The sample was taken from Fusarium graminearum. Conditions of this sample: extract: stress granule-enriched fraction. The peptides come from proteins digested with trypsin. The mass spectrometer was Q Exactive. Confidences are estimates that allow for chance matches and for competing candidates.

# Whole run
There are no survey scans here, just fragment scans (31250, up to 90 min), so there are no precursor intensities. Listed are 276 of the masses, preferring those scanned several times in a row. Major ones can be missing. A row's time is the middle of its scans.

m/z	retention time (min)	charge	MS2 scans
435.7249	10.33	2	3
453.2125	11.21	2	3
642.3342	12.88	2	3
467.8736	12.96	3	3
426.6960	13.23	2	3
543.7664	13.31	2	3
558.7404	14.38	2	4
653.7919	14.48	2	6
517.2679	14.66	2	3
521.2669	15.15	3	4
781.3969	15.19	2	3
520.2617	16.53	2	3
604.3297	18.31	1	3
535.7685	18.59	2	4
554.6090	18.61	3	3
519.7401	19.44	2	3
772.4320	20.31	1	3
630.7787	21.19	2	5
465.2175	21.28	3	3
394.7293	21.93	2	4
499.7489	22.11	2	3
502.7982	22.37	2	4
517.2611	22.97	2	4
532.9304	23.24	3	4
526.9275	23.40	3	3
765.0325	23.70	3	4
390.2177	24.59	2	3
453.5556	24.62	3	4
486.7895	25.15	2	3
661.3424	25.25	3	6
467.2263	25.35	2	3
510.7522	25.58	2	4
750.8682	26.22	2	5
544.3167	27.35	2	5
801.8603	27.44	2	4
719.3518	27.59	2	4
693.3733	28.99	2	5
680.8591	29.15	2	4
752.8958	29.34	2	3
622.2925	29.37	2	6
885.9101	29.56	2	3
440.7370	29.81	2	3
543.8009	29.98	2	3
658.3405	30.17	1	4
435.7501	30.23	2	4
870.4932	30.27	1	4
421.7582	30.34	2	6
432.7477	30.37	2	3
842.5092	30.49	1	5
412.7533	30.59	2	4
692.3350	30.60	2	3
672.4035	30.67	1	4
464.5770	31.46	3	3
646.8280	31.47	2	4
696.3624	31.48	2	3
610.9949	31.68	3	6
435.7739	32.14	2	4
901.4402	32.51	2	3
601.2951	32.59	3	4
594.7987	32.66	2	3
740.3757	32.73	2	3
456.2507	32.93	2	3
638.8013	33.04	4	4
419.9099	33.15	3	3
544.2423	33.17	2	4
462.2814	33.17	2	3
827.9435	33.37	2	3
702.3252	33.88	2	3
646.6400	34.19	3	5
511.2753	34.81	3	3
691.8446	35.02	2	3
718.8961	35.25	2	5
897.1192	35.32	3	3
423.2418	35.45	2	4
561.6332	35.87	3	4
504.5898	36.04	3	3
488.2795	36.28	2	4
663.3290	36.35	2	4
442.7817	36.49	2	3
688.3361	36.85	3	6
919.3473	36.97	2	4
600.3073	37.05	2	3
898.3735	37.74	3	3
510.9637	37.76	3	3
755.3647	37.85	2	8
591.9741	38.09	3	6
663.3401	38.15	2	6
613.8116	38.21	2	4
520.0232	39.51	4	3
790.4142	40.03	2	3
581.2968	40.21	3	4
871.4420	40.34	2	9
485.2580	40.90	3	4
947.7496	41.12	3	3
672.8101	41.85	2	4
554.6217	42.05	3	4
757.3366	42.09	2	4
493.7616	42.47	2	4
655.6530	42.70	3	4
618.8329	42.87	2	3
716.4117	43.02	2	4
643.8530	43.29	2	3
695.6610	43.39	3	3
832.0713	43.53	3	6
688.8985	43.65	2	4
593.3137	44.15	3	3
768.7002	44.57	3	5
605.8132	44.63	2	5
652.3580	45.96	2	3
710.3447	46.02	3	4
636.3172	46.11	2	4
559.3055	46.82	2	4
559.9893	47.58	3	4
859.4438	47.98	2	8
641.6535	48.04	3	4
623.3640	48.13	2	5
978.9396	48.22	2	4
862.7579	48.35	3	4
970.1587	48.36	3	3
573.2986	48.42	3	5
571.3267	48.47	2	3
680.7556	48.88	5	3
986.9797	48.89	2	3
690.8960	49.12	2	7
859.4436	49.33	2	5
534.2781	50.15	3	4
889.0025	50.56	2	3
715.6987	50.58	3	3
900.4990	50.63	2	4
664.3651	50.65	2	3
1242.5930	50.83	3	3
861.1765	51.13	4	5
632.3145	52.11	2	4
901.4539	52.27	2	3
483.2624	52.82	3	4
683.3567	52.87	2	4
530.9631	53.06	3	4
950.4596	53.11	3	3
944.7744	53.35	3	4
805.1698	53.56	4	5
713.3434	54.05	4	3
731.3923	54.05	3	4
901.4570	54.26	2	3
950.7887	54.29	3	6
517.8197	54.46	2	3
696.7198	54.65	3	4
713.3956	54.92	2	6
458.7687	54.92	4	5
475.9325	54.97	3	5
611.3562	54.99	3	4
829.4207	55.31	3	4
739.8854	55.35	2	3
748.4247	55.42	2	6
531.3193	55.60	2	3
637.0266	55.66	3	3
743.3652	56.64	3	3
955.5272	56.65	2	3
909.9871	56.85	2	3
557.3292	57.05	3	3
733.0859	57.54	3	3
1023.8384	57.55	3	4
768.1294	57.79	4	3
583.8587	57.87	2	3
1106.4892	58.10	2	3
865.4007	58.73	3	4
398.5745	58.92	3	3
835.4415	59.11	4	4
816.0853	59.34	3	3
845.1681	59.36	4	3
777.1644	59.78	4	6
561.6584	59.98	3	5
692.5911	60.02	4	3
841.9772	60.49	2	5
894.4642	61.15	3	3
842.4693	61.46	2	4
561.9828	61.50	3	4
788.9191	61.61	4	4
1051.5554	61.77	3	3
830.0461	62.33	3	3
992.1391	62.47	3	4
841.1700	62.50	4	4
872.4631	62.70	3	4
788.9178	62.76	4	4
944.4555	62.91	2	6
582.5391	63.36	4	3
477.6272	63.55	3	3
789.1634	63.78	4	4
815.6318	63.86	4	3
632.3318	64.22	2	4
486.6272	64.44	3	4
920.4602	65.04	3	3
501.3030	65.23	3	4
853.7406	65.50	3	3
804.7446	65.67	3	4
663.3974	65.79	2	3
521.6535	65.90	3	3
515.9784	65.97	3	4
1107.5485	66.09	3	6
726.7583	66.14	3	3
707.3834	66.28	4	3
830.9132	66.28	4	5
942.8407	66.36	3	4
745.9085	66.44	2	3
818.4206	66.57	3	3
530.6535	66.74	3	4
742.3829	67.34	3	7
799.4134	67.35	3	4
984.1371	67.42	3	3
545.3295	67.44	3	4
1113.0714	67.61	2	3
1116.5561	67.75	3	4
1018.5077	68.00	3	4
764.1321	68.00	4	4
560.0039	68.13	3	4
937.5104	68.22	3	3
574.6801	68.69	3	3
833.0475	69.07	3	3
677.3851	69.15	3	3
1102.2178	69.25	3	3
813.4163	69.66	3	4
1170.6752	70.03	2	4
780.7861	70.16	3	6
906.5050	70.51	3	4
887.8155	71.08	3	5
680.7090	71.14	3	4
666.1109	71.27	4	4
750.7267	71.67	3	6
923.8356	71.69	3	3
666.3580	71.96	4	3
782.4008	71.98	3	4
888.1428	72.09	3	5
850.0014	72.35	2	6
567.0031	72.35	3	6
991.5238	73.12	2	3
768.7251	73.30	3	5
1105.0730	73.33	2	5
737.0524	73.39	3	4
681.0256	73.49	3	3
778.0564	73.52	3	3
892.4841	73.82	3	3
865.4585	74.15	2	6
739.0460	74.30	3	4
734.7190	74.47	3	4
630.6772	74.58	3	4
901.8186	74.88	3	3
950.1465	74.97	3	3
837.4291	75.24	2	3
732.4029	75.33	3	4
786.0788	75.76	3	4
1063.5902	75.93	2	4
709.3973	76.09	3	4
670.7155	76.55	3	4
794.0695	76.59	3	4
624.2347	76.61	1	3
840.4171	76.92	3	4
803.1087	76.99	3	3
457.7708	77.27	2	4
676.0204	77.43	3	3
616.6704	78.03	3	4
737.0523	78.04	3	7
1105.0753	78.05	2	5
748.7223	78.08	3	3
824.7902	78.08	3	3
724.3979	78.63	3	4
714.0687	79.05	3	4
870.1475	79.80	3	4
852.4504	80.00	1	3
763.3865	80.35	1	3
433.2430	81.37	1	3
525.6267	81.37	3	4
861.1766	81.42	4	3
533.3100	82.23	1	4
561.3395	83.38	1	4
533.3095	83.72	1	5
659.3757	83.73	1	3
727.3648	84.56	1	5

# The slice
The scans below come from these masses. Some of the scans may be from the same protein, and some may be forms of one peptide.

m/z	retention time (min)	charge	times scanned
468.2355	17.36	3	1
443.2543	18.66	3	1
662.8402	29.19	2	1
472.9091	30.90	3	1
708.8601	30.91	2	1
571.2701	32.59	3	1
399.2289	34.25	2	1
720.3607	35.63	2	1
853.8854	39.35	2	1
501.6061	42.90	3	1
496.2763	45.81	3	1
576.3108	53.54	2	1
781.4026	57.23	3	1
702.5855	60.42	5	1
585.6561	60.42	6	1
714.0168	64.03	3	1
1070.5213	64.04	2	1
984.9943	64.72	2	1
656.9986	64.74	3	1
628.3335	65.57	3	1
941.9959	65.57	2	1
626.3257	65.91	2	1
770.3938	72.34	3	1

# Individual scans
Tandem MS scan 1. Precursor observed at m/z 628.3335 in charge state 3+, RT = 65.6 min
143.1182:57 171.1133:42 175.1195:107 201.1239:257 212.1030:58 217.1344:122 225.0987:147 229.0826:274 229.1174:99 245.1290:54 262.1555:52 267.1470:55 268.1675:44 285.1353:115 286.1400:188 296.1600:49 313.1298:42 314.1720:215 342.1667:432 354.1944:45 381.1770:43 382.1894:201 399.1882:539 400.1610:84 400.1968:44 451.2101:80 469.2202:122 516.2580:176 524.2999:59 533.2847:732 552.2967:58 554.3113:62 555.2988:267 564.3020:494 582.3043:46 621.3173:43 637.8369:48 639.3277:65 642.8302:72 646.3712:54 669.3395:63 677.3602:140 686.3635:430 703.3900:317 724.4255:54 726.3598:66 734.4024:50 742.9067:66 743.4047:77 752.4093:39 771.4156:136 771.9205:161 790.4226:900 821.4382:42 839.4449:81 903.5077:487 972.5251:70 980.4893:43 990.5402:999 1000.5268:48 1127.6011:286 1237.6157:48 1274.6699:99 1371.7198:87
Interpreted peaks:
- 175.1195: y1
- 533.2847: y4
- 267.1470: y4++
- 646.3712: y5
- 703.3900: y6
- 790.4226: y7
- 903.5077: y8
- 990.5402: y9
- 1127.6011: y10
- 564.3020: y10++
- 1274.6699: y11
- 637.8369: y11++
- 1371.7198: y12
- 686.3635: y12++
- 742.9067: y13++
- 771.4156: y14++
- 229.0826: b2
- 342.1667: b3
- 399.1882: b4
- 980.4893: b9
- 1237.6157: b12
- 516.2580: y4-NH3
- 972.5251: y9-H2O
- 555.2988: y10-H2O++
- 677.3602: y12-H2O++
- 381.1770: b4-H2O
- 314.1720: a3
- 143.1182: LG-CO internal
- 171.1133: LG internal
- 201.1239: SI internal
- 212.1030: PN internal
- 217.1344: PF-CO internal
- 225.0987: HS internal
- 229.1174: DL internal
- 245.1290: PF internal
- 268.1675: GLP internal
- 285.1353: FH internal
- 286.1400: DLG internal
- 382.1894: PFH internal
- 469.2202: PFHS internal
- 582.3043: PFHSI internal
- 669.3395: PFHSIS internal
- 743.4047: y13++ iso1
- 771.9205: y14++ iso1
Candidate: (+42.01)-ADLGLPFHSISGLPNFR [confident, 99%]
Source protein: Tyrosine specific protein phosphatases domain-containing protein (FUG_LOCUS251629, A0A2H3GW77, Gibberella zeae)

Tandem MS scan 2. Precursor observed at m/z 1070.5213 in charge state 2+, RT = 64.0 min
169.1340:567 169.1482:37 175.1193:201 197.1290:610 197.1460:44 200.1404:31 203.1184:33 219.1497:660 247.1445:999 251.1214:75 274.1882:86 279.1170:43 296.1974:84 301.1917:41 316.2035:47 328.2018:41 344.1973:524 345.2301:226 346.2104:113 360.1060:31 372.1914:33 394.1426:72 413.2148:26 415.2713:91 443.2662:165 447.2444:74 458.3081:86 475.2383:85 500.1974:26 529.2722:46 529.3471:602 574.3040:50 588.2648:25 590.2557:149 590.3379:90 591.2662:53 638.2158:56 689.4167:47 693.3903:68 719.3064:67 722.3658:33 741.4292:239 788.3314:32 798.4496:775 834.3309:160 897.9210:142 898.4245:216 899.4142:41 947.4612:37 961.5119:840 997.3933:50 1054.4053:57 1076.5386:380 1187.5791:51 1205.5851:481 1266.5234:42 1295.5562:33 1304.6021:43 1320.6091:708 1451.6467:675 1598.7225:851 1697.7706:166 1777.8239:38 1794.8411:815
Interpreted peaks:
- 175.1193: y1
- 274.1882: y2
- 345.2301: y3
- 458.3081: y4
- 529.3471: y5
- 741.4292: y7
- 798.4496: y8
- 961.5119: y9
- 1076.5386: y10
- 1205.5851: y11
- 1320.6091: y12
- 1451.6467: y13
- 1598.7225: y14
- 1697.7706: y15
- 1794.8411: y16
- 897.9210: y16++
- 947.4612: y17++
- 247.1445: b2
- 346.2104: b3
- 443.2662: b4
- 1187.5791: y11-H2O
- 328.2018: b3-H2O
- 1777.8239: b16-H2O
- 219.1497: a2
- 415.2713: a4
- 169.1340: VP-CO internal
- 197.1290: VP internal
- 251.1214: FM-CO internal
- 279.1170: FM internal
- 296.1974: VPV internal
- 344.1973: FVP internal
- 360.1060: DED internal
- 394.1426: FMD internal
- 475.2383: PVFM internal
- 719.3064: PVFMDE internal
- 898.4245: y16++ iso1
Candidate: VFVPVFMDEDYGPDAIAVR [confident, 99%]
Source protein: Tyrosine specific protein phosphatases domain-containing protein (FUG_LOCUS251629, A0A2H3GW77, Gibberella zeae)

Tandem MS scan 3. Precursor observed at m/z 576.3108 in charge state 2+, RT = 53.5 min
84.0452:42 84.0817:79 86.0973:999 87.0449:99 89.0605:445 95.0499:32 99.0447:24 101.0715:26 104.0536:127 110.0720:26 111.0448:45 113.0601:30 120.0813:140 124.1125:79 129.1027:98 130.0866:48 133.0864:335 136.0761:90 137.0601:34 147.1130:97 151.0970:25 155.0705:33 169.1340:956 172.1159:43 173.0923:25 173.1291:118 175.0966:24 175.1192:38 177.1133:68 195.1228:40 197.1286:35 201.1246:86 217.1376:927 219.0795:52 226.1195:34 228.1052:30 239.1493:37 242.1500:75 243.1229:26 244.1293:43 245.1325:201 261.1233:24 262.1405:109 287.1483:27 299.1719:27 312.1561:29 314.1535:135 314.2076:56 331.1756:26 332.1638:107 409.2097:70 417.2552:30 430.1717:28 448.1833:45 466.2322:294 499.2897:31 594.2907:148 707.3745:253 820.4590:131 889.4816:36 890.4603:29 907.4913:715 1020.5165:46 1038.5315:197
Interpreted peaks:
- 147.1130: y1
- 262.1405: y2
- 409.2097: y3
- 466.2322: y4
- 594.2907: y5
- 707.3745: y6
- 820.4590: y7
- 907.4913: y8
- 1038.5315: y9
- 245.1325: b2
- 332.1638: b3
- 129.1027: y1-H2O
- 130.0866: y1-NH3
- 244.1293: y2-H2O
- 889.4816: y8-H2O
- 890.4603: y8-NH3
- 1020.5165: y9-H2O
- 314.1535: b3-H2O
- 217.1376: a2
- 173.1291: SL-CO internal
- 201.1246: SL internal
- 219.0795: MS internal
- 242.1500: LQ internal
- 299.1719: LQG internal
- 314.2076: SLL internal
- 448.1833: QGFD internal
- 84.0452: immonium Q-NH3
- 84.0817: immonium K-NH3
- 86.0973: immonium L/I
- 101.0715: immonium Q
- 104.0536: immonium M
- 120.0813: immonium F
Candidate: IMSLLQGFDK [confident, 99%]
Source protein: Acyl carrier protein (FUG_LOCUS562544, A0A2H3GZT4, Gibberella zeae)

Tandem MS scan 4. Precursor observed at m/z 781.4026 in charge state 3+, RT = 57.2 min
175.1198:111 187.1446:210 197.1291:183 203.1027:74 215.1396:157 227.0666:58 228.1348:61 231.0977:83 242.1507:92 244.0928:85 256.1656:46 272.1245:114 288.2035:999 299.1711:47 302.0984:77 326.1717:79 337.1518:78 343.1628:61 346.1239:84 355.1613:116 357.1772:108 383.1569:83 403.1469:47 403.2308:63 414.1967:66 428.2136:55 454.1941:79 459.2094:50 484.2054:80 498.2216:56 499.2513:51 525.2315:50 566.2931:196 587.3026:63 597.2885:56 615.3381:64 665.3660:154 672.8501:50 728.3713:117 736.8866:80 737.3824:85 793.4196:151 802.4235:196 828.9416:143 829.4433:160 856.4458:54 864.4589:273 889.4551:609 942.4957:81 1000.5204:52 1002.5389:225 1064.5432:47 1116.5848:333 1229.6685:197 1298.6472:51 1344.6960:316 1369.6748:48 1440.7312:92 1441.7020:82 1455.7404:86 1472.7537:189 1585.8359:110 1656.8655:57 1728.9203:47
Interpreted peaks:
- 175.1198: y1
- 288.2035: y2
- 403.2308: y3
- 566.2931: y4
- 665.3660: y5
- 802.4235: y6
- 889.4551: y7
- 1002.5389: y8
- 1116.5848: y9
- 1229.6685: y10
- 615.3381: y10++
- 1344.6960: y11
- 672.8501: y11++
- 1472.7537: y12
- 736.8866: y12++
- 1585.8359: y13
- 793.4196: y13++
- 1656.8655: y14
- 828.9416: y14++
- 864.4589: y15++
- 1064.5432: y19++
- 215.1396: b2
- 459.2094: b4
- 728.3713: y12-NH3++
- 197.1291: b2-H2O
- 326.1717: b3-H2O
- 498.2216: b5-H2O
- 597.2885: b6-H2O
- 187.1446: a2
- 203.1027: TE-CO internal
- 228.1348: LN internal
- 231.0977: TE internal
- 242.1507: LQ internal
- 244.0928: QD internal
- 256.1656: AAL internal
- 272.1245: DGV internal
- 299.1711: GVAA internal
- 302.0984: EDG internal
- 343.1628: DLN internal
- 346.1239: TED internal
- 357.1772: LQD internal
- 403.1469: TEDG internal
- 428.2136: ALQD internal
- 737.3824: y12++ iso1
- 829.4433: y14++ iso1
Candidate: LTEDGVAALQDLNISHVYDLR [confident, 99%]
Source protein: Tyrosine specific protein phosphatases domain-containing protein (FUG_LOCUS251629, A0A2H3GW77, Gibberella zeae)

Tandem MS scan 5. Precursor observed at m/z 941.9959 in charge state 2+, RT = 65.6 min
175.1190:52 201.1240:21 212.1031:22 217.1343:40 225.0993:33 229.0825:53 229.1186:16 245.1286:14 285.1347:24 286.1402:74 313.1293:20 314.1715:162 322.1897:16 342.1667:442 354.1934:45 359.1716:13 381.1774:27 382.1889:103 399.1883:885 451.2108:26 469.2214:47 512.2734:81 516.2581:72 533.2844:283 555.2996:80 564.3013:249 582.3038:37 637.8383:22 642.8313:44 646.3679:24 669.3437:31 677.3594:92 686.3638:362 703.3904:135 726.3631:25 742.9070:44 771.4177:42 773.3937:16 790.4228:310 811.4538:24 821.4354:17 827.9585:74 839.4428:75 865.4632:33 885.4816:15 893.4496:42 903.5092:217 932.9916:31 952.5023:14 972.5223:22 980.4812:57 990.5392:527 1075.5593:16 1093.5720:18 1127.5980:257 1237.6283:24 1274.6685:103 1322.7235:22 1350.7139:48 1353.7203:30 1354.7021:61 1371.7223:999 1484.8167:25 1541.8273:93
Same neutral mass as scan 1, in a different charge state and at about the same time. Shared peaks include scan 1's y10, y10++, y11, y11++, y12, y12++, y13++ and y14++.
Interpreted peaks:
- 175.1190: y1
- 322.1897: y2
- 533.2844: y4
- 646.3679: y5
- 703.3904: y6
- 790.4228: y7
- 903.5092: y8
- 990.5392: y9
- 1127.5980: y10
- 564.3013: y10++
- 1274.6685: y11
- 637.8383: y11++
- 1371.7223: y12
- 686.3638: y12++
- 1484.8167: y13
- 742.9070: y13++
- 1541.8273: y14
- 771.4177: y14++
- 827.9585: y15++
- 229.0825: b2
- 342.1667: b3
- 399.1883: b4
- 512.2734: b5
- 893.4496: b8
- 980.4812: b9
- 1093.5720: b10
- 1237.6283: b12
- 1350.7139: b13
- 516.2581: y4-NH3
- 773.3937: y7-NH3
- 972.5223: y9-H2O
- 555.2996: y10-H2O++
- 1353.7203: y12-H2O
- 1354.7021: y12-NH3
- 677.3594: y12-H2O++
- 381.1774: b4-H2O
- 1075.5593: b10-H2O
- 314.1715: a3
- 865.4632: a8
- 932.9916: precursor-H2O++
- 201.1240: SI internal
- 212.1031: PN internal
- 217.1343: PF-CO internal
- 225.0993: HS internal
- 229.1186: DL internal
- 245.1286: PF internal
- 285.1347: FH internal
- 286.1402: DLG internal
- 359.1716: PNF internal
- 382.1889: PFH internal
- 469.2214: PFHS internal
- 582.3038: PFHSI internal
Candidate: (+42.01)-ADLGLPFHSISGLPNFR [confident, 99%]
Source protein: Tyrosine specific protein phosphatases domain-containing protein (FUG_LOCUS251629, A0A2H3GW77, Gibberella zeae)

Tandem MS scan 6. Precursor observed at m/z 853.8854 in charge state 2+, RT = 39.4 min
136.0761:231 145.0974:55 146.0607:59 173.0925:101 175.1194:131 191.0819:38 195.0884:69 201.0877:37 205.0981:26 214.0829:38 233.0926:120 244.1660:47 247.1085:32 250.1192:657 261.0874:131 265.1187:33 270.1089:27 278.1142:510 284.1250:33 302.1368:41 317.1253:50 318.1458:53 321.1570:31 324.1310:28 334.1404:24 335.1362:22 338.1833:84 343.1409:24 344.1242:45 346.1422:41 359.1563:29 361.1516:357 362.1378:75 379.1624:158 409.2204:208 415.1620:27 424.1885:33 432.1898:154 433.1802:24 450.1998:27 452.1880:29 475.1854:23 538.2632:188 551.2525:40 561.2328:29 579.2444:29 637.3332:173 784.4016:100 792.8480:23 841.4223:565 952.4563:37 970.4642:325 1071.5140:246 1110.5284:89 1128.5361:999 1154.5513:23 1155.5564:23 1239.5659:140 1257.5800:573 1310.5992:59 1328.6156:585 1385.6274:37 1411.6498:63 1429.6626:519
Interpreted peaks:
- 175.1194: y1
- 338.1833: y2
- 409.2204: y3
- 538.2632: y4
- 637.3332: y5
- 784.4016: y6
- 841.4223: y7
- 970.4642: y8
- 1071.5140: y9
- 1128.5361: y10
- 1257.5800: y11
- 1328.6156: y12
- 1429.6626: y13
- 278.1142: b2
- 379.1624: b3
- 450.1998: b4
- 579.2444: b5
- 321.1570: y2-NH3
- 952.4563: y8-H2O
- 1110.5284: y10-H2O
- 1239.5659: y11-H2O
- 1310.5992: y12-H2O
- 1411.6498: y13-H2O
- 261.0874: b2-NH3
- 361.1516: b3-H2O
- 362.1378: b3-NH3
- 432.1898: b4-H2O
- 561.2328: b5-H2O
- 250.1192: a2
- 145.0974: TA-CO internal
- 173.0925: TA internal
- 201.0877: AE internal
- 205.0981: GF internal
- 247.1085: YT-H2O internal
- 265.1187: YT internal
- 284.1250: TAE-H2O internal
- 302.1368: TAE internal
- 334.1404: EGF internal
- 359.1563: TAEG internal
- 136.0761: immonium Y
Candidate: NYTAEGTEGFVEAYR [confident, 99%]
Source protein: Tyrosine specific protein phosphatases domain-containing protein (FUG_LOCUS251629, A0A2H3GW77, Gibberella zeae)

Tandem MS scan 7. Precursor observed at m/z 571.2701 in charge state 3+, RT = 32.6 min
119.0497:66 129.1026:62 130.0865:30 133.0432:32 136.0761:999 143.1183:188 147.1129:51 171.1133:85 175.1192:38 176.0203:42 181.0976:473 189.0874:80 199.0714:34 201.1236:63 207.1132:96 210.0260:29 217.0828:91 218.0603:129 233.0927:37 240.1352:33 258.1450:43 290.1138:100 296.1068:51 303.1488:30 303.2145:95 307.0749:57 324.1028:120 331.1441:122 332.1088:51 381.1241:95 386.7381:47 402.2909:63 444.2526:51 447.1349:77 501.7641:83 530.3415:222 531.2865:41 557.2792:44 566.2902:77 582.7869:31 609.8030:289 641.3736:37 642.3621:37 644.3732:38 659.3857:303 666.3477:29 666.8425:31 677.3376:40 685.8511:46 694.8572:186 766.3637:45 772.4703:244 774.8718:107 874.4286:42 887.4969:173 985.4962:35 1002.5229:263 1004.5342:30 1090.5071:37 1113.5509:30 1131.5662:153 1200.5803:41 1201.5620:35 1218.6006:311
Interpreted peaks:
- 147.1129: y1
- 303.2145: y2
- 530.3415: y4
- 659.3857: y5
- 772.4703: y6
- 386.7381: y6++
- 887.4969: y7
- 444.2526: y7++
- 1002.5229: y8
- 501.7641: y8++
- 1131.5662: y9
- 566.2902: y9++
- 1218.6006: y10
- 609.8030: y10++
- 666.3477: y11++
- 694.8572: y12++
- 774.8718: y13++
- 324.1028: b2
- 381.1241: b3
- 129.1026: y1-H2O
- 130.0865: y1-NH3
- 641.3736: y5-H2O
- 642.3621: y5-NH3
- 985.4962: y8-NH3
- 1113.5509: y9-H2O
- 557.2792: y9-H2O++
- 1200.5803: y10-H2O
- 1201.5620: y10-NH3
- 685.8511: y12-H2O++
- 766.3637: y13-NH3++
- 296.1068: a2
- 143.1183: GL-CO internal
- 171.1133: GL internal
- 189.0874: SE-CO internal
- 199.0714: SE-H2O internal
- 201.1236: LS internal
- 217.0828: SE internal
- 218.0603: C(+57.02)G internal
- 240.1352: GLS-H2O internal
- 258.1450: GLS internal
- 331.1441: C(+57.02)GL internal
- 332.1088: SED internal
- 447.1349: SEDD internal
- 133.0432: immonium C(cam)
- 136.0761: immonium Y
Candidate: YC(+57.02)GLSEDDLEQVRK [confident, 99%]
Source protein: Tyrosine specific protein phosphatases domain-containing protein (FUG_LOCUS251629, A0A2H3GW77, Gibberella zeae)

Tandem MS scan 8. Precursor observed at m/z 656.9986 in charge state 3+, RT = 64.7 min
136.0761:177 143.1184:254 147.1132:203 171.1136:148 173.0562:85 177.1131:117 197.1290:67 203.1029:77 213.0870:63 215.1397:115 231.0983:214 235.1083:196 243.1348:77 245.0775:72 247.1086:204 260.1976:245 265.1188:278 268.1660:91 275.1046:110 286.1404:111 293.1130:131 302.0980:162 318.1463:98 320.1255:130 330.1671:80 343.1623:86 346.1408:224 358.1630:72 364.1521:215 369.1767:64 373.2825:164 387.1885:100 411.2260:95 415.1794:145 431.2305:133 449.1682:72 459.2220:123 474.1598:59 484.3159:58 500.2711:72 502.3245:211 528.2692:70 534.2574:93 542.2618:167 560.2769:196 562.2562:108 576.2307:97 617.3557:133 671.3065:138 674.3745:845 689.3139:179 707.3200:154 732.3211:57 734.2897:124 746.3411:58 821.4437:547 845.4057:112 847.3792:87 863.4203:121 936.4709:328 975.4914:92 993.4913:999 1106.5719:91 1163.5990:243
Interpreted peaks:
- 147.1132: y1
- 260.1976: y2
- 373.2825: y3
- 502.3245: y4
- 617.3557: y5
- 674.3745: y6
- 821.4437: y7
- 411.2260: y7++
- 936.4709: y8
- 993.4913: y9
- 1106.5719: y10
- 1163.5990: y11
- 293.1130: b2
- 364.1521: b3
- 863.4203: b8
- 484.3159: y4-H2O
- 975.4914: y9-H2O
- 275.1046: b2-H2O
- 346.1408: b3-H2O
- 459.2220: b4-H2O
- 560.2769: b5-H2O
- 689.3139: b6-H2O
- 845.4057: b8-H2O
- 265.1188: a2
- 143.1184: GL-CO internal
- 171.1136: GL internal
- 173.0562: GD internal
- 197.1290: LT-H2O internal
- 203.1029: TE-CO internal
- 213.0870: TE-H2O internal
- 215.1397: LT internal
- 231.0983: TE internal
- 235.1083: YA internal
- 243.1348: EL internal
- 245.0775: DE internal
- 286.1404: EVG internal
- 302.0980: GDE internal
- 320.1255: GDF internal
- 330.1671: TEV internal
- 343.1623: GLGD internal
- 358.1630: DEL internal
- 387.1885: TEVG internal
- 449.1682: FGDE internal
- 136.0761: immonium Y
Candidate: EYALTEVGLGDFGDELLK [confident, 99%]
Source protein: Tyrosine specific protein phosphatases domain-containing protein (FUG_LOCUS251629, A0A2H3GW77, Gibberella zeae)

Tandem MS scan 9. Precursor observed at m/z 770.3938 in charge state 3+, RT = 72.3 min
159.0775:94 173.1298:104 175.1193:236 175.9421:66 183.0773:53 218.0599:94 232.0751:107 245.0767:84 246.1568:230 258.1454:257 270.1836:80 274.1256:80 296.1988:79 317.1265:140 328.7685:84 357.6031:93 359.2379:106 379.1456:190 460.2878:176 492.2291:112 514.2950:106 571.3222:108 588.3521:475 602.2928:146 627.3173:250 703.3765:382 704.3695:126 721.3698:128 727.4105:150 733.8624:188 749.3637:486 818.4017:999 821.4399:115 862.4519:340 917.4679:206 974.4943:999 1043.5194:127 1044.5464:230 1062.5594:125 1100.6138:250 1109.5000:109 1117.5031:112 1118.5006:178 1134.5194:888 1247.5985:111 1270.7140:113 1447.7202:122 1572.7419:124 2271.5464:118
Interpreted peaks:
- 175.1193: y1
- 246.1568: y2
- 359.2379: y3
- 460.2878: y4
- 588.3521: y5
- 703.3765: y6
- 818.4017: y7
- 917.4679: y8
- 974.4943: y9
- 1134.5194: y10
- 1247.5985: y11
- 1447.7202: y13
- 159.0775: b2
- 258.1454: b3
- 602.2928: b6
- 749.3637: b7
- 862.4519: b8
- 1062.5594: b10
- 571.3222: y5-NH3
- 1117.5031: y10-NH3
- 1044.5464: b10-H2O
- 721.3698: a7
- 218.0599: C(+57.02)G internal
- 232.0751: C(+57.02)A internal
- 270.1836: GVI internal
- 317.1265: C(+57.02)GV internal
- 379.1456: C(+57.02)AF internal
- 492.2291: IC(+57.02)AF internal
Candidate: TGVIC(+57.02)AFILSIC(+57.02)GVDDQTIAR [confident, 99%]
Source protein: Tyrosine specific protein phosphatases domain-containing protein (FUG_LOCUS251629, A0A2H3GW77, Gibberella zeae)

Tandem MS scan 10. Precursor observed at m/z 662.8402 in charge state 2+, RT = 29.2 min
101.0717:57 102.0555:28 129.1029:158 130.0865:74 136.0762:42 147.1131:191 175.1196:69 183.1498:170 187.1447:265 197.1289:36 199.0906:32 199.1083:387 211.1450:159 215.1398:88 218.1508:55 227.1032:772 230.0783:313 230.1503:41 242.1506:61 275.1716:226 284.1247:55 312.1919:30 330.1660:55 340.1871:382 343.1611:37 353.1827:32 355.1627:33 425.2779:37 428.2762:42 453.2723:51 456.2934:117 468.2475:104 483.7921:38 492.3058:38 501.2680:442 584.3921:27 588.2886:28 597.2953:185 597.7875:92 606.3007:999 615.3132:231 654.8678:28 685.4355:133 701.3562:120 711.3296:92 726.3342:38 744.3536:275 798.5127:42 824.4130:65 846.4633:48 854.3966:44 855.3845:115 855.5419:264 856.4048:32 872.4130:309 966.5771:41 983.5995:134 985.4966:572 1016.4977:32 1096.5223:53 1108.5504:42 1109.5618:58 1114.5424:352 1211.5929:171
Interpreted peaks:
- 147.1131: y1
- 218.1508: y2
- 275.1716: y3
- 501.2680: y5
- 615.3132: y6
- 744.3536: y7
- 872.4130: y8
- 985.4966: y9
- 1114.5424: y10
- 1211.5929: y11
- 606.3007: y11++
- 211.1450: b2
- 340.1871: b3
- 453.2723: b4
- 824.4130: b7
- 129.1029: y1-H2O
- 130.0865: y1-NH3
- 597.2953: y6-H2O
- 854.3966: y8-H2O
- 855.3845: y8-NH3
- 1096.5223: y10-H2O
- 597.7875: y11-NH3++
- 183.1498: a2
- 312.1919: a3
- 425.2779: a4
- 199.1083: PE-CO internal
- 227.1032: PE internal
- 242.1506: LQ internal
- 284.1247: PEG internal
- 355.1627: PEGA internal
- 468.2475: PELQ internal
- 711.3296: PELQEN internal
- 101.0717: immonium Q
- 102.0555: immonium E
Candidate: IPELQENPEGAK [confident, 99%]
Source protein: Tyrosine specific protein phosphatases domain-containing protein (FUG_LOCUS251629, A0A2H3GW77, Gibberella zeae)

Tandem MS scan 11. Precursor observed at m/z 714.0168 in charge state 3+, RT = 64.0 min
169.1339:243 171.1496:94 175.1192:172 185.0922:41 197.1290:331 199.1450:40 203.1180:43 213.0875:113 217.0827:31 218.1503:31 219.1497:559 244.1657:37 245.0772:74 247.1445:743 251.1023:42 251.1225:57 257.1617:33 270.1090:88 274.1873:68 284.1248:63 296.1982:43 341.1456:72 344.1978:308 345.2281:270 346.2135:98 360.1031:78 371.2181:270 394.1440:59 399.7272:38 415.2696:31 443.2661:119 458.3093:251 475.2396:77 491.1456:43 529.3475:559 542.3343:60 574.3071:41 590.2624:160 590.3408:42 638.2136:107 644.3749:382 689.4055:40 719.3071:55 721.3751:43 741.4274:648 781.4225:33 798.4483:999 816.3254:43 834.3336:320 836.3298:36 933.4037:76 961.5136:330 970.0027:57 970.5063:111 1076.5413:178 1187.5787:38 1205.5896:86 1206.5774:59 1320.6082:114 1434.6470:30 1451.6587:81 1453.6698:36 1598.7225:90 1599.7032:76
Same neutral mass as scan 2, at another charge and at about the same time. Recurring here: scan 2's y7, y8, y9, y10, y11, y12, y13 and y14.
Interpreted peaks:
- 175.1192: y1
- 274.1873: y2
- 345.2281: y3
- 458.3093: y4
- 529.3475: y5
- 644.3749: y6
- 741.4274: y7
- 371.2181: y7++
- 798.4483: y8
- 399.7272: y8++
- 961.5136: y9
- 1076.5413: y10
- 1205.5896: y11
- 1320.6082: y12
- 1451.6587: y13
- 1598.7225: y14
- 247.1445: b2
- 346.2135: b3
- 443.2661: b4
- 542.3343: b5
- 689.4055: b6
- 257.1617: y2-NH3
- 781.4225: y8-NH3
- 1187.5787: y11-H2O
- 219.1497: a2
- 415.2696: a4
- 169.1339: VP-CO internal
- 185.0922: PD-CO internal
- 197.1290: VP internal
- 213.0875: PD internal
- 217.0827: DE-CO internal
- 245.0772: DE internal
- 270.1090: GPD internal
- 284.1248: PDA internal
- 296.1982: VPV internal
- 341.1456: GPDA internal
- 344.1978: FVP internal
- 360.1031: DED internal
- 394.1440: FMD internal
- 475.2396: PVFM internal
- 491.1456: MDED internal
- 590.2624: PVFMD internal
- 719.3071: PVFMDE internal
Candidate: VFVPVFMDEDYGPDAIAVR [confident, 99%]
Source protein: Tyrosine specific protein phosphatases domain-containing protein (FUG_LOCUS251629, A0A2H3GW77, Gibberella zeae)

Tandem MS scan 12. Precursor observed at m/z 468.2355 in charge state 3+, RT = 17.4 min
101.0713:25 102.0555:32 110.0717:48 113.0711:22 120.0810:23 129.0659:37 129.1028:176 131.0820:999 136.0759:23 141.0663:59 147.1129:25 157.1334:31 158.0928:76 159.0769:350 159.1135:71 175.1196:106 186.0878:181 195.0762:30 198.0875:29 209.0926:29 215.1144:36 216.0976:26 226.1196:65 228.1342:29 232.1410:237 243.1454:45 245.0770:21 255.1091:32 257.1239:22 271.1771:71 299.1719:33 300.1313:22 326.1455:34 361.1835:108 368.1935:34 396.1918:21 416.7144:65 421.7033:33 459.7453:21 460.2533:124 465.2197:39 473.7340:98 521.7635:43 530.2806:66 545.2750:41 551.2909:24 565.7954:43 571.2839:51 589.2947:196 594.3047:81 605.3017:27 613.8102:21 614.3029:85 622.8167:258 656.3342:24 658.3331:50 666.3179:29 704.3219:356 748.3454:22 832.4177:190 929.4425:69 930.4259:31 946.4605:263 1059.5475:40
Interpreted peaks:
- 175.1196: y1
- 232.1410: y2
- 361.1835: y3
- 460.2533: y4
- 589.2947: y5
- 704.3219: y6
- 832.4177: y7
- 416.7144: y7++
- 946.4605: y8
- 473.7340: y8++
- 1059.5475: y9
- 530.2806: y9++
- 565.7954: y10++
- 594.3047: y11++
- 622.8167: y12++
- 658.3331: y13++
- 159.0769: b2
- 216.0976: b3
- 571.2839: b7
- 521.7635: b11++
- 158.0928: y1-NH3
- 215.1144: y2-NH3
- 929.4425: y8-NH3
- 465.2197: y8-NH3++
- 613.8102: y12-H2O++
- 614.3029: y12-NH3++
- 141.0663: b2-H2O
- 198.0875: b3-H2O
- 255.1091: b4-H2O
- 326.1455: b5-H2O
- 131.0820: a2
- 101.0713: AG-CO internal
- 129.0659: AG internal
- 186.0878: AGG internal
- 228.1342: LN internal
- 243.1454: NK internal
- 245.0770: DE internal
- 257.1239: AGGA internal
- 299.1719: ALN internal
- 102.0555: immonium E
Candidate: SAGGALNKDEVEGR [confident, 99%]
Source protein: Acyl carrier protein (FUG_LOCUS562544, A0A2H3GZT4, Gibberella zeae)

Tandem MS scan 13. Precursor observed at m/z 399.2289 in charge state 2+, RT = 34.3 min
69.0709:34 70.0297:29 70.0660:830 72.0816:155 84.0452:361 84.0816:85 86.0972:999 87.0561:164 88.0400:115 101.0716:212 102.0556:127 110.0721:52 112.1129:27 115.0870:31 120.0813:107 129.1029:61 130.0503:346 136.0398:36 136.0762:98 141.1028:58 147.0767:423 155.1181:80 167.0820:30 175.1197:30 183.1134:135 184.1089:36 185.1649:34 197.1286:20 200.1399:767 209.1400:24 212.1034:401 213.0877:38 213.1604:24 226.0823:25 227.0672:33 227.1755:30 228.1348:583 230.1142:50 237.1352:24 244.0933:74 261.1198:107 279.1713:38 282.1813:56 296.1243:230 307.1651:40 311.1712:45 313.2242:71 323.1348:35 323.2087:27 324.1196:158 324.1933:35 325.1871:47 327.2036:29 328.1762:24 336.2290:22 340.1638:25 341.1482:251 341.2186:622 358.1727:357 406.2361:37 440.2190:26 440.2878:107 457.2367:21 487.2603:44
Interpreted peaks:
- 147.0767: y1
- 261.1198: y2
- 358.1727: y3
- 457.2367: y4
- 228.1348: b2
- 341.2186: b3
- 440.2878: b4
- 130.0503: y1-NH3
- 244.0933: y2-NH3
- 340.1638: y3-H2O
- 341.1482: y3-NH3
- 440.2190: y4-NH3
- 323.2087: b3-H2O
- 324.1933: b3-NH3
- 87.0561: a1
- 200.1399: a2
- 313.2242: a3
- 184.1089: PN-CO internal
- 185.1649: IV-CO internal
- 197.1286: VP internal
- 212.1034: PN internal
- 213.1604: IV internal
- 227.1755: LI internal
- 311.1712: VPN internal
- 70.0660: immonium P
- 72.0816: immonium V
- 84.0452: immonium Q-NH3
- 86.0972: immonium L/I
- 101.0716: immonium Q
Candidate: NLIVPNQ [confident, 99%]
Source protein: Tyrosine specific protein phosphatases domain-containing protein (FUG_LOCUS251629, A0A2H3GW77, Gibberella zeae)

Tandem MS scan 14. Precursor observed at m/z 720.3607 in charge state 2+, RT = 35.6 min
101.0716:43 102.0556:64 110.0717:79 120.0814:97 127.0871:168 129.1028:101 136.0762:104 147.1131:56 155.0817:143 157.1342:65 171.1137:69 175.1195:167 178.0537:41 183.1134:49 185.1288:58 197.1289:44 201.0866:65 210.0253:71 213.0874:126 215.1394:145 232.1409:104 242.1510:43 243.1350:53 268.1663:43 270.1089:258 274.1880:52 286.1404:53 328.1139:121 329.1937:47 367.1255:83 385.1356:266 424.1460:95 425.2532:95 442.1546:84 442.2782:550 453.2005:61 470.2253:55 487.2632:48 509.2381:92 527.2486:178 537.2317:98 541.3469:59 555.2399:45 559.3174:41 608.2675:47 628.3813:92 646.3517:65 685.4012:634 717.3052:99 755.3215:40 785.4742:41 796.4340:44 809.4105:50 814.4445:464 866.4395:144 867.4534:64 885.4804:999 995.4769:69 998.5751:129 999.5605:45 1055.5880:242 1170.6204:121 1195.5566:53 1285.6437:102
Interpreted peaks:
- 175.1195: y1
- 232.1409: y2
- 442.2782: y4
- 541.3469: y5
- 628.3813: y6
- 685.4012: y7
- 814.4445: y8
- 885.4804: y9
- 1055.5880: y11
- 1170.6204: y12
- 1285.6437: y13
- 155.0817: b2
- 270.1089: b3
- 385.1356: b4
- 442.1546: b5
- 555.2399: b6
- 755.3215: b8
- 425.2532: y4-NH3
- 796.4340: y8-H2O
- 367.1255: b4-H2O
- 424.1460: b5-H2O
- 537.2317: b6-H2O
- 608.2675: b7-H2O
- 127.0871: a2
- 527.2486: a6
- 157.1342: LA-CO internal
- 171.1137: GL internal
- 185.1288: LA internal
- 197.1289: VP internal
- 201.0866: AE internal
- 213.0874: PD internal
- 242.1510: GLA internal
- 268.1663: PIG internal
- 286.1404: DGL internal
- 328.1139: PDD internal
- 102.0556: immonium E
Candidate: GPDDGLAEGSVPIGR [confident, 99%]
Source protein: Maintenance of mitochondrial morphology protein 1 (MMM1, A0A2H3HJ42, Gibberella zeae)

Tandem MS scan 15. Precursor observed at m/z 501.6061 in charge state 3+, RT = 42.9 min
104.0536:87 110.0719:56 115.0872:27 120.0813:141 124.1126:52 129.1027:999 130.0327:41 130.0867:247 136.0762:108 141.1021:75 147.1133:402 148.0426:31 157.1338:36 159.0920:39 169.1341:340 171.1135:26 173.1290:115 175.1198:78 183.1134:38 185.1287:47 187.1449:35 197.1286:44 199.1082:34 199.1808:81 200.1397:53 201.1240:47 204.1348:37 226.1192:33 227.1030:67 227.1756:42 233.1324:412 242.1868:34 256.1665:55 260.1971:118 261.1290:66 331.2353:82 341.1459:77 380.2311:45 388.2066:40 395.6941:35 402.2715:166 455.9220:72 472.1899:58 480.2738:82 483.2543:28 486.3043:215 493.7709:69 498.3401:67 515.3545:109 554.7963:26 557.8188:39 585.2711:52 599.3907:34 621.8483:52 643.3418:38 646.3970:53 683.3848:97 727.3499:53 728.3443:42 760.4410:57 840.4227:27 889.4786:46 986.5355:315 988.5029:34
Interpreted peaks:
- 147.1133: y1
- 260.1971: y2
- 331.2353: y3
- 402.2715: y4
- 515.3545: y5
- 646.3970: y6
- 760.4410: y7
- 889.4786: y8
- 986.5355: y9
- 493.7709: y9++
- 557.8188: y10++
- 621.8483: y12++
- 261.1290: b2
- 129.1027: y1-H2O
- 130.0867: y1-NH3
- 242.1868: y2-H2O
- 197.1286: b2-CH4SO
- 233.1324: a2
- 480.2738: precursor-CH4SO+++
- 256.1665: LAA internal
- 341.1459: PEN internal
- 472.1899: PENM internal
- 585.2711: PENML internal
- 104.0536: immonium M
Candidate: M(+15.99)LGAKPENMLAALK [confident, 99%]
Source protein: Tyrosine specific protein phosphatases domain-containing protein (FUG_LOCUS251629, A0A2H3GW77, Gibberella zeae)

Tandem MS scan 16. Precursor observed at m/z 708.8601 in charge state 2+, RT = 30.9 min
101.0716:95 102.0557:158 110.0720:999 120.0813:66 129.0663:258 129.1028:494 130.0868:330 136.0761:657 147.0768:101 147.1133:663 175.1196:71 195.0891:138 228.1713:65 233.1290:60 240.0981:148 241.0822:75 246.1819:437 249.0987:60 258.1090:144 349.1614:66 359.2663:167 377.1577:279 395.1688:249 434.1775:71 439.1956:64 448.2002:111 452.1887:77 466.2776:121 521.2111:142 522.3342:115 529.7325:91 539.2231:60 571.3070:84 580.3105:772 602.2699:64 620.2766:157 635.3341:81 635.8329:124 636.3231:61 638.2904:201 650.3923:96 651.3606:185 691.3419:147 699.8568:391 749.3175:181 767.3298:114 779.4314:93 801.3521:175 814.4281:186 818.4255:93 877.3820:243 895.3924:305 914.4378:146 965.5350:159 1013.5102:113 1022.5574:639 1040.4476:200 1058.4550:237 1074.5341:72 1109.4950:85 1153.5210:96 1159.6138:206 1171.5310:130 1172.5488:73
Interpreted peaks:
- 147.1133: y1
- 246.1819: y2
- 359.2663: y3
- 522.3342: y4
- 650.3923: y5
- 779.4314: y6
- 965.5350: y8
- 1022.5574: y9
- 1159.6138: y10
- 580.3105: y10++
- 258.1090: b2
- 395.1688: b3
- 452.1887: b4
- 539.2231: b5
- 638.2904: b6
- 767.3298: b7
- 895.3924: b8
- 448.2002: b8++
- 1058.4550: b9
- 529.7325: b9++
- 1171.5310: b10
- 129.1028: y1-H2O
- 130.0868: y1-NH3
- 228.1713: y2-H2O
- 571.3070: y10-H2O++
- 635.3341: y11-H2O++
- 635.8329: y11-NH3++
- 240.0981: b2-H2O
- 241.0822: b2-NH3
- 377.1577: b3-H2O
- 434.1775: b4-H2O
- 521.2111: b5-H2O
- 620.2766: b6-H2O
- 749.3175: b7-H2O
- 877.3820: b8-H2O
- 439.1956: b8-H2O++
- 1040.4476: b9-H2O
- 1153.5210: b10-H2O
- 102.0557: a1
- 699.8568: precursor-H2O++
- 195.0891: HG internal
- 101.0716: immonium Q
- 110.0720: immonium H
- 136.0761: immonium Y
Candidate: EQHGSVEQYLVK [confident, 99%]
Source protein: Tyrosine specific protein phosphatases domain-containing protein (FUG_LOCUS251629, A0A2H3GW77, Gibberella zeae)

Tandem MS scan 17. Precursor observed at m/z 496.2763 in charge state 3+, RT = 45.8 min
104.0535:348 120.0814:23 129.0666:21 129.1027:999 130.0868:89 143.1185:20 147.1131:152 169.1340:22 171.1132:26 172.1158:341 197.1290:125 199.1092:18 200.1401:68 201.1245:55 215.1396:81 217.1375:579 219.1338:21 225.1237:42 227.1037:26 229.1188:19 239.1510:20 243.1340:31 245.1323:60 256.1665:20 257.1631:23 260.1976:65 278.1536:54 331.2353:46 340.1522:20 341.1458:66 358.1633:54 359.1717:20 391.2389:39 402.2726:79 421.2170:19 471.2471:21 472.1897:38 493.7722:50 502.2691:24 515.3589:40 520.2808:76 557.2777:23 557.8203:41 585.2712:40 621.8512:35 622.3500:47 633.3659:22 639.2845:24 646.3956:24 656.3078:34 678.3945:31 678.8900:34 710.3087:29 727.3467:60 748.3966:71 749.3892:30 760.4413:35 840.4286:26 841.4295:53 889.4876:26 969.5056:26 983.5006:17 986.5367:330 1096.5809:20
Against scan 15, the neutral mass is about 15.99 Da lighter. Shared peaks include scan 15's y5, y6, y7, y8, y9, y9++, y10++ and y12++. Moved by the same mass: that scan's b2 to 245.1323.
Interpreted peaks:
- 147.1131: y1
- 260.1976: y2
- 331.2353: y3
- 402.2726: y4
- 515.3589: y5
- 646.3956: y6
- 760.4413: y7
- 889.4876: y8
- 986.5367: y9
- 493.7722: y9++
- 557.8203: y10++
- 621.8512: y12++
- 678.3945: y13++
- 245.1323: b2
- 841.4295: b8
- 421.2170: b8++
- 129.1027: y1-H2O
- 130.0868: y1-NH3
- 969.5056: y9-NH3
- 217.1375: a2
- 129.0666: GA internal
- 143.1185: LG-CO internal
- 171.1132: LG internal
- 199.1092: PE-CO internal
- 200.1401: AK internal
- 227.1037: PE internal
- 256.1665: LAA internal
- 257.1631: GAK internal
- 341.1458: PEN internal
- 472.1897: PENM internal
- 585.2712: PENML internal
- 656.3078: PENMLA internal
- 104.0535: immonium M
- 622.3500: y12++ iso1
- 678.8900: y13++ iso1
Candidate: MLGAKPENMLAALK [confident, 99%]
Source protein: Tyrosine specific protein phosphatases domain-containing protein (FUG_LOCUS251629, A0A2H3GW77, Gibberella zeae)

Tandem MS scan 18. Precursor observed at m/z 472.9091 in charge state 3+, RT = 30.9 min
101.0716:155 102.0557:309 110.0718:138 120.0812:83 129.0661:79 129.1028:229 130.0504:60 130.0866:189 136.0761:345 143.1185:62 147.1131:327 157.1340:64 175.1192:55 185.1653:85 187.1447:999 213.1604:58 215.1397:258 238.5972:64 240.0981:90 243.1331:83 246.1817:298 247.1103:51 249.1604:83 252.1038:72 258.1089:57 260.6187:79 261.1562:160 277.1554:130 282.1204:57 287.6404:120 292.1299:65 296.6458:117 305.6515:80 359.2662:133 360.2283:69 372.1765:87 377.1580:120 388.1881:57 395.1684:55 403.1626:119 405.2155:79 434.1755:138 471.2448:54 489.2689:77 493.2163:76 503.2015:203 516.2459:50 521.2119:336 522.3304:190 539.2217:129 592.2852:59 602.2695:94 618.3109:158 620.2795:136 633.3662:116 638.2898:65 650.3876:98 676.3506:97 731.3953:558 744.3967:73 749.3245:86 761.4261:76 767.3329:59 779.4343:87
The same neutral mass as scan 16, in a different charge state and at about the same time. Recurring here: that scan's b6, b7, y1, y2, y3, y4, y5 and y6.
Interpreted peaks:
- 147.1131: y1
- 246.1817: y2
- 359.2662: y3
- 522.3304: y4
- 650.3876: y5
- 779.4343: y6
- 258.1089: b2
- 395.1684: b3
- 539.2217: b5
- 638.2898: b6
- 767.3329: b7
- 129.1028: y1-H2O
- 130.0866: y1-NH3
- 633.3662: y5-NH3
- 761.4261: y6-H2O
- 240.0981: b2-H2O
- 377.1580: b3-H2O
- 434.1755: b4-H2O
- 521.2119: b5-H2O
- 620.2795: b6-H2O
- 749.3245: b7-H2O
- 102.0557: a1
- 185.1653: LV-CO internal
- 213.1604: LV internal
- 249.1604: YL-CO internal
- 277.1554: YL internal
- 282.1204: HGS internal
- 292.1299: QY internal
- 405.2155: QYL internal
- 101.0716: immonium Q
- 110.0718: immonium H
- 136.0761: immonium Y
Candidate: EQHGSVEQYLVK [confident, 99%]
Source protein: Tyrosine specific protein phosphatases domain-containing protein (FUG_LOCUS251629, A0A2H3GW77, Gibberella zeae)

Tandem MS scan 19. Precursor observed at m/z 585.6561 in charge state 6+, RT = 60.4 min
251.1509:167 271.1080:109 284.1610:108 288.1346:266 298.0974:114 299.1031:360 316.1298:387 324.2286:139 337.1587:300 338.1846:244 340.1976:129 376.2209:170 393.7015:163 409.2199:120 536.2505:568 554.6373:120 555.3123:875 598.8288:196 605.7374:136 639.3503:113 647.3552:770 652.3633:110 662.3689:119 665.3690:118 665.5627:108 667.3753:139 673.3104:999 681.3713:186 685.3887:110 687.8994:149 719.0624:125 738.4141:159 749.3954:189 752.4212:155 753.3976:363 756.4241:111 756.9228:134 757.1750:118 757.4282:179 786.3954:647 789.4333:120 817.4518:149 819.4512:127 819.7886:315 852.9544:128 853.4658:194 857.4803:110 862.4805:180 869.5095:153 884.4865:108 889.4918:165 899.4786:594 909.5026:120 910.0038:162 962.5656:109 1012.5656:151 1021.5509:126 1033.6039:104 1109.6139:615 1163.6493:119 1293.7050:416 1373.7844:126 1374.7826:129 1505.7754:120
Interpreted peaks:
- 376.2209: y4
- 536.2505: y5
- 673.3104: y6
- 337.1587: y6++
- 786.3954: y7
- 393.7015: y7++
- 899.4786: y8
- 1012.5656: y9
- 1109.6139: y10
- 555.3123: y10++
- 598.8288: y11++
- 1293.7050: y12
- 647.3552: y12++
- 1505.7754: y14
- 753.3976: y14++
- 852.9544: y16++
- 909.5026: y17++
- 652.3633: y18+++
- 1021.5509: y19++
- 681.3713: y19+++
- 719.0624: y20+++
- 819.4512: y23+++
- 889.4918: y25+++
- 251.1509: HL internal
- 288.1346: WE-CO internal
- 298.0974: HC(+57.02) internal
- 316.1298: WE internal
- 324.2286: PLL internal
- 338.1846: ISH internal
- 409.2199: SHLA internal
- 819.7886: y23+++ iso1
- 910.0038: y17++ iso1
Candidate: GIWEAGTKPISTIISHLAKPDPSPLLIHC(+57.02)TAGK [confident, 99%]
Source protein: Tyrosine specific protein phosphatases domain-containing protein (FUG_LOCUS251629, A0A2H3GW77, Gibberella zeae)

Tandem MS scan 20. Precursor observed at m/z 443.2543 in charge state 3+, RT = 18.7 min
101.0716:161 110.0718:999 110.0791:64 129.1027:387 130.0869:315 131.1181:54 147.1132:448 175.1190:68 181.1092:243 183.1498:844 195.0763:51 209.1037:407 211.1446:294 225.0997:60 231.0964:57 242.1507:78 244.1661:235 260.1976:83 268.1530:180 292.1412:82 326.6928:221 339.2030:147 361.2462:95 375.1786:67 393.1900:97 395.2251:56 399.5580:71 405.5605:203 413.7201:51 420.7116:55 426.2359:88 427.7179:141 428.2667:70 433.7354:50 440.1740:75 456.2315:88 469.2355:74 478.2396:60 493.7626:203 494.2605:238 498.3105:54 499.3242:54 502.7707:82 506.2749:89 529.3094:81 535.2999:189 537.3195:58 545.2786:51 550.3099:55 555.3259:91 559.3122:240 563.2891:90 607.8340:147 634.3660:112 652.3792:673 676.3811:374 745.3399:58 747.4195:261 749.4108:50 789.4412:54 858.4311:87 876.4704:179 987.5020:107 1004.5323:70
Interpreted peaks:
- 147.1132: y1
- 260.1976: y2
- 361.2462: y3
- 498.3105: y4
- 555.3259: y5
- 652.3792: y6
- 326.6928: y6++
- 789.4412: y7
- 395.2251: y7++
- 876.4704: y8
- 1004.5323: y9
- 502.7707: y9++
- 559.3122: y10++
- 607.8340: y11++
- 405.5605: y11+++
- 211.1446: b2
- 676.3811: b6
- 129.1027: y1-H2O
- 130.0869: y1-NH3
- 537.3195: y5-H2O
- 634.3660: y6-H2O
- 987.5020: y9-NH3
- 493.7626: y9-H2O++
- 494.2605: y9-NH3++
- 550.3099: y10-H2O++
- 183.1498: a2
- 225.0997: SH internal
- 242.1507: IQ internal
- 292.1412: HPG internal
- 339.2030: PIQ internal
- 393.1900: PGHT internal
- 426.2359: PIQS internal
- 506.2749: PGHTI internal
- 101.0716: immonium Q
- 110.0718: immonium H
Candidate: LPIQSHPGHTIK [confident, 99%]
Source protein: Tyrosine specific protein phosphatases domain-containing protein (FUG_LOCUS251629, A0A2H3GW77, Gibberella zeae)

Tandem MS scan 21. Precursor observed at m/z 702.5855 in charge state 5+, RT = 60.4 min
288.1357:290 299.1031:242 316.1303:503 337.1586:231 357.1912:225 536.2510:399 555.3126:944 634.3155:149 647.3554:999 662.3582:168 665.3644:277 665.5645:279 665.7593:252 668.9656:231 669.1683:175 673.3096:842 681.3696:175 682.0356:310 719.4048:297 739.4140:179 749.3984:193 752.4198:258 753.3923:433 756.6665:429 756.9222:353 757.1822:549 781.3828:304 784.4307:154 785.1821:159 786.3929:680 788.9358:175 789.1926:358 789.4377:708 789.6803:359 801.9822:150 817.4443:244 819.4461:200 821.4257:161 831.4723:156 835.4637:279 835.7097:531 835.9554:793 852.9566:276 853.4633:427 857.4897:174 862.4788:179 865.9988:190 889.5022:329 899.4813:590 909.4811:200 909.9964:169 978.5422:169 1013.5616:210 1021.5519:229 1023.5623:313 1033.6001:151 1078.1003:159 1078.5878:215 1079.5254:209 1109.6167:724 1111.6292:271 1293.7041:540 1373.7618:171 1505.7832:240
Same neutral mass as scan 19, in a different charge state and at about the same time. The peaks in common include scan 19's y12++, y14, y14++, y16++, y19++, y19+++, y23+++ and y25+++.
Interpreted peaks:
- 536.2510: y5
- 673.3096: y6
- 337.1586: y6++
- 786.3929: y7
- 899.4813: y8
- 1109.6167: y10
- 555.3126: y10++
- 1293.7041: y12
- 647.3554: y12++
- 1505.7832: y14
- 753.3923: y14++
- 817.4443: y15++
- 852.9566: y16++
- 1021.5519: y19++
- 681.3696: y19+++
- 1078.1003: y20++
- 819.4461: y23+++
- 889.5022: y25+++
- 357.1912: b3
- 739.4140: b21+++
- 288.1357: WE-CO internal
- 316.1303: WE internal
- 853.4633: y16++ iso1
Candidate: GIWEAGTKPISTIISHLAKPDPSPLLIHC(+57.02)TAGK [probable, 90%]
Source protein: Tyrosine specific protein phosphatases domain-containing protein (FUG_LOCUS251629, A0A2H3GW77, Gibberella zeae)

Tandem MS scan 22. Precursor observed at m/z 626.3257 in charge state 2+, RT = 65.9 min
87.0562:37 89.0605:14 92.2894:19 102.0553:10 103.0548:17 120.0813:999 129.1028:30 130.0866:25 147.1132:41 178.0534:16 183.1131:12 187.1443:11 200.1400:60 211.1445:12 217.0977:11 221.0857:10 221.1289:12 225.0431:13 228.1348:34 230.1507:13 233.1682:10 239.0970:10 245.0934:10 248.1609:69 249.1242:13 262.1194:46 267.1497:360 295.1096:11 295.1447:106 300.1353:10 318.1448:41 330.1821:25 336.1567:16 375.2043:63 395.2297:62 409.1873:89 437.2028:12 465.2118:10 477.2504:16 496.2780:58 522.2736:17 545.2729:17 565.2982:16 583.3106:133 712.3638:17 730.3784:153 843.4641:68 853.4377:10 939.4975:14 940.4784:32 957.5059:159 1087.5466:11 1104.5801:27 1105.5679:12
Interpreted peaks:
- 147.1132: y1
- 248.1609: y2
- 395.2297: y3
- 496.2780: y4
- 583.3106: y5
- 730.3784: y6
- 843.4641: y7
- 957.5059: y8
- 1104.5801: y9
- 295.1447: b2
- 409.1873: b3
- 522.2736: b4
- 129.1028: y1-H2O
- 130.0866: y1-NH3
- 230.1507: y2-H2O
- 565.2982: y5-H2O
- 712.3638: y6-H2O
- 939.4975: y8-H2O
- 940.4784: y8-NH3
- 1087.5466: y9-NH3
- 267.1497: a2
- 200.1400: NL-CO internal
- 221.1289: TF-CO internal
- 228.1348: NL internal
- 249.1242: TF internal
- 262.1194: FN internal
- 318.1448: FST-H2O internal
- 336.1567: FST internal
- 375.2043: FNL internal
- 437.2028: STFT internal
- 87.0562: immonium N
- 120.0813: immonium F
Candidate: FFNLFSTFTK [confident, 99%]
Source protein: U3 small nucleolar RNA-associated protein 6 N-terminal domain-containing protein (FUG_LOCUS356032, A0A2H3FLN1, Gibberella zeae)

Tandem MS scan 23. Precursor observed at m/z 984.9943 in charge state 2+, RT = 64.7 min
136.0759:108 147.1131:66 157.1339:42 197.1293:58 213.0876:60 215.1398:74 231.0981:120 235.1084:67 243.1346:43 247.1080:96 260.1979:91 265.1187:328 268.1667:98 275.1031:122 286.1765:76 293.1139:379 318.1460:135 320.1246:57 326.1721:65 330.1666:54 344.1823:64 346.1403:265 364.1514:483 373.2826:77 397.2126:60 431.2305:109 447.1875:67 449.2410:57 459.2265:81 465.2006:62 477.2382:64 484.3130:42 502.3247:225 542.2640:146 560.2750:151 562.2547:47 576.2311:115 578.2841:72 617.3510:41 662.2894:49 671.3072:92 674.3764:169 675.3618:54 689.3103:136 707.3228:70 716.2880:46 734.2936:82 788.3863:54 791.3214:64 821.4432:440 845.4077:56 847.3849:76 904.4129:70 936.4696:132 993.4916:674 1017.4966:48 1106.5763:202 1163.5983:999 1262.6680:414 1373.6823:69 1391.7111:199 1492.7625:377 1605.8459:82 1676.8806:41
The same neutral mass as scan 8, at another charge and at about the same time. The peaks in common include scan 8's y4, y5, y6, y7, y8, y9, y10 and y11.
Interpreted peaks:
- 147.1131: y1
- 260.1979: y2
- 373.2826: y3
- 502.3247: y4
- 617.3510: y5
- 674.3764: y6
- 821.4432: y7
- 936.4696: y8
- 993.4916: y9
- 1106.5763: y10
- 1163.5983: y11
- 1262.6680: y12
- 1391.7111: y13
- 1492.7625: y14
- 1605.8459: y15
- 1676.8806: y16
- 293.1139: b2
- 364.1514: b3
- 477.2382: b4
- 578.2841: b5
- 707.3228: b6
- 484.3130: y4-H2O
- 275.1031: b2-H2O
- 346.1403: b3-H2O
- 459.2265: b4-H2O
- 560.2750: b5-H2O
- 689.3103: b6-H2O
- 788.3863: b7-H2O
- 845.4077: b8-H2O
- 265.1187: a2
- 449.2410: a4
- 197.1293: LT-H2O internal
- 213.0876: TE-H2O internal
- 215.1398: LT internal
- 231.0981: TE internal
- 235.1084: YA internal
- 243.1346: EL internal
- 268.1667: ALT-H2O internal
- 286.1765: ALT internal
- 320.1246: GDF internal
- 326.1721: LTE-H2O internal
- 330.1666: TEV internal
- 344.1823: LTE internal
- 136.0759: immonium Y
Candidate: EYALTEVGLGDFGDELLK [confident, 99%]
Source protein: Tyrosine specific protein phosphatases domain-containing protein (FUG_LOCUS251629, A0A2H3GW77, Gibberella zeae)

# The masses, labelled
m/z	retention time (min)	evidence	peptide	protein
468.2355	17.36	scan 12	SAGGALNKDEVEGR	Acyl carrier protein (A0A2H3GZT4)
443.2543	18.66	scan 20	LPIQSHPGHTIK	Tyrosine specific protein phosphatases domain-containing protein (A0A2H3GW77)
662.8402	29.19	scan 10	IPELQENPEGAK	Tyrosine specific protein phosphatases domain-containing protein (A0A2H3GW77)
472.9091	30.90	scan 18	EQHGSVEQYLVK	Tyrosine specific protein phosphatases domain-containing protein (A0A2H3GW77)
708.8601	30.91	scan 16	EQHGSVEQYLVK	Tyrosine specific protein phosphatases domain-containing protein (A0A2H3GW77)
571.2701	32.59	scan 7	YC(+57.02)GLSEDDLEQVRK	Tyrosine specific protein phosphatases domain-containing protein (A0A2H3GW77)
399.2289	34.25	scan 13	NLIVPNQ	Tyrosine specific protein phosphatases domain-containing protein (A0A2H3GW77)
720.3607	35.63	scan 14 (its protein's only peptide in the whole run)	GPDDGLAEGSVPIGR	MMM1 (rests on one peptide)
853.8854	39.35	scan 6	NYTAEGTEGFVEAYR	Tyrosine specific protein phosphatases domain-containing protein (A0A2H3GW77)
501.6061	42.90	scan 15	M(+15.99)LGAKPENMLAALK	Tyrosine specific protein phosphatases domain-containing protein (A0A2H3GW77)
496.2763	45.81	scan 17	MLGAKPENMLAALK	Tyrosine specific protein phosphatases domain-containing protein (A0A2H3GW77)
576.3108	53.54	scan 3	IMSLLQGFDK	Acyl carrier protein (A0A2H3GZT4)
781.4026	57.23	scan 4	LTEDGVAALQDLNISHVYDLR	Tyrosine specific protein phosphatases domain-containing protein (A0A2H3GW77)
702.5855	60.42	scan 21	GIWEAGTKPISTIISHLAKPDPSPLLIHC(+57.02)TAGK	Tyrosine specific protein phosphatases domain-containing protein (A0A2H3GW77)
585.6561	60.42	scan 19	GIWEAGTKPISTIISHLAKPDPSPLLIHC(+57.02)TAGK	Tyrosine specific protein phosphatases domain-containing protein (A0A2H3GW77)
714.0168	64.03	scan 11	VFVPVFMDEDYGPDAIAVR	Tyrosine specific protein phosphatases domain-containing protein (A0A2H3GW77)
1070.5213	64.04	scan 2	VFVPVFMDEDYGPDAIAVR	Tyrosine specific protein phosphatases domain-containing protein (A0A2H3GW77)
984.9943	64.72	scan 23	EYALTEVGLGDFGDELLK	Tyrosine specific protein phosphatases domain-containing protein (A0A2H3GW77)
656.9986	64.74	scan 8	EYALTEVGLGDFGDELLK	Tyrosine specific protein phosphatases domain-containing protein (A0A2H3GW77)
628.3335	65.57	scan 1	(+42.01)-ADLGLPFHSISGLPNFR	Tyrosine specific protein phosphatases domain-containing protein (A0A2H3GW77)
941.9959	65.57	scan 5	(+42.01)-ADLGLPFHSISGLPNFR	Tyrosine specific protein phosphatases domain-containing protein (A0A2H3GW77)
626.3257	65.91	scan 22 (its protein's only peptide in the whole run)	FFNLFSTFTK	U3 small nucleolar RNA-associated protein 6 N-terminal domain-containing protein (A0A2H3FLN1) (rests on one peptide)
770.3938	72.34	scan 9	TGVIC(+57.02)AFILSIC(+57.02)GVDDQTIAR	Tyrosine specific protein phosphatases domain-containing protein (A0A2H3GW77)

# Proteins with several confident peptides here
- Scans 1, 2, 4, 5, 6, 7, 8, 9, 10, 11, 13, 15, 16, 17, 18, 19, 20, 21 and 23: 13 peptides of Tyrosine specific protein phosphatases domain-containing protein (FUG_LOCUS251629, A0A2H3GW77, Gibberella zeae). These scans cover residues 2-18, 25-36, 49-69, 90-108, 111-158, 161-199, 204-215, 217-230 and 234-266 of its 266 residues.
- Scans 3 and 12: 2 peptides of Acyl carrier protein (FUG_LOCUS562544, A0A2H3GZT4, Gibberella zeae). These scans cover residues 45-68 of its 132 residues.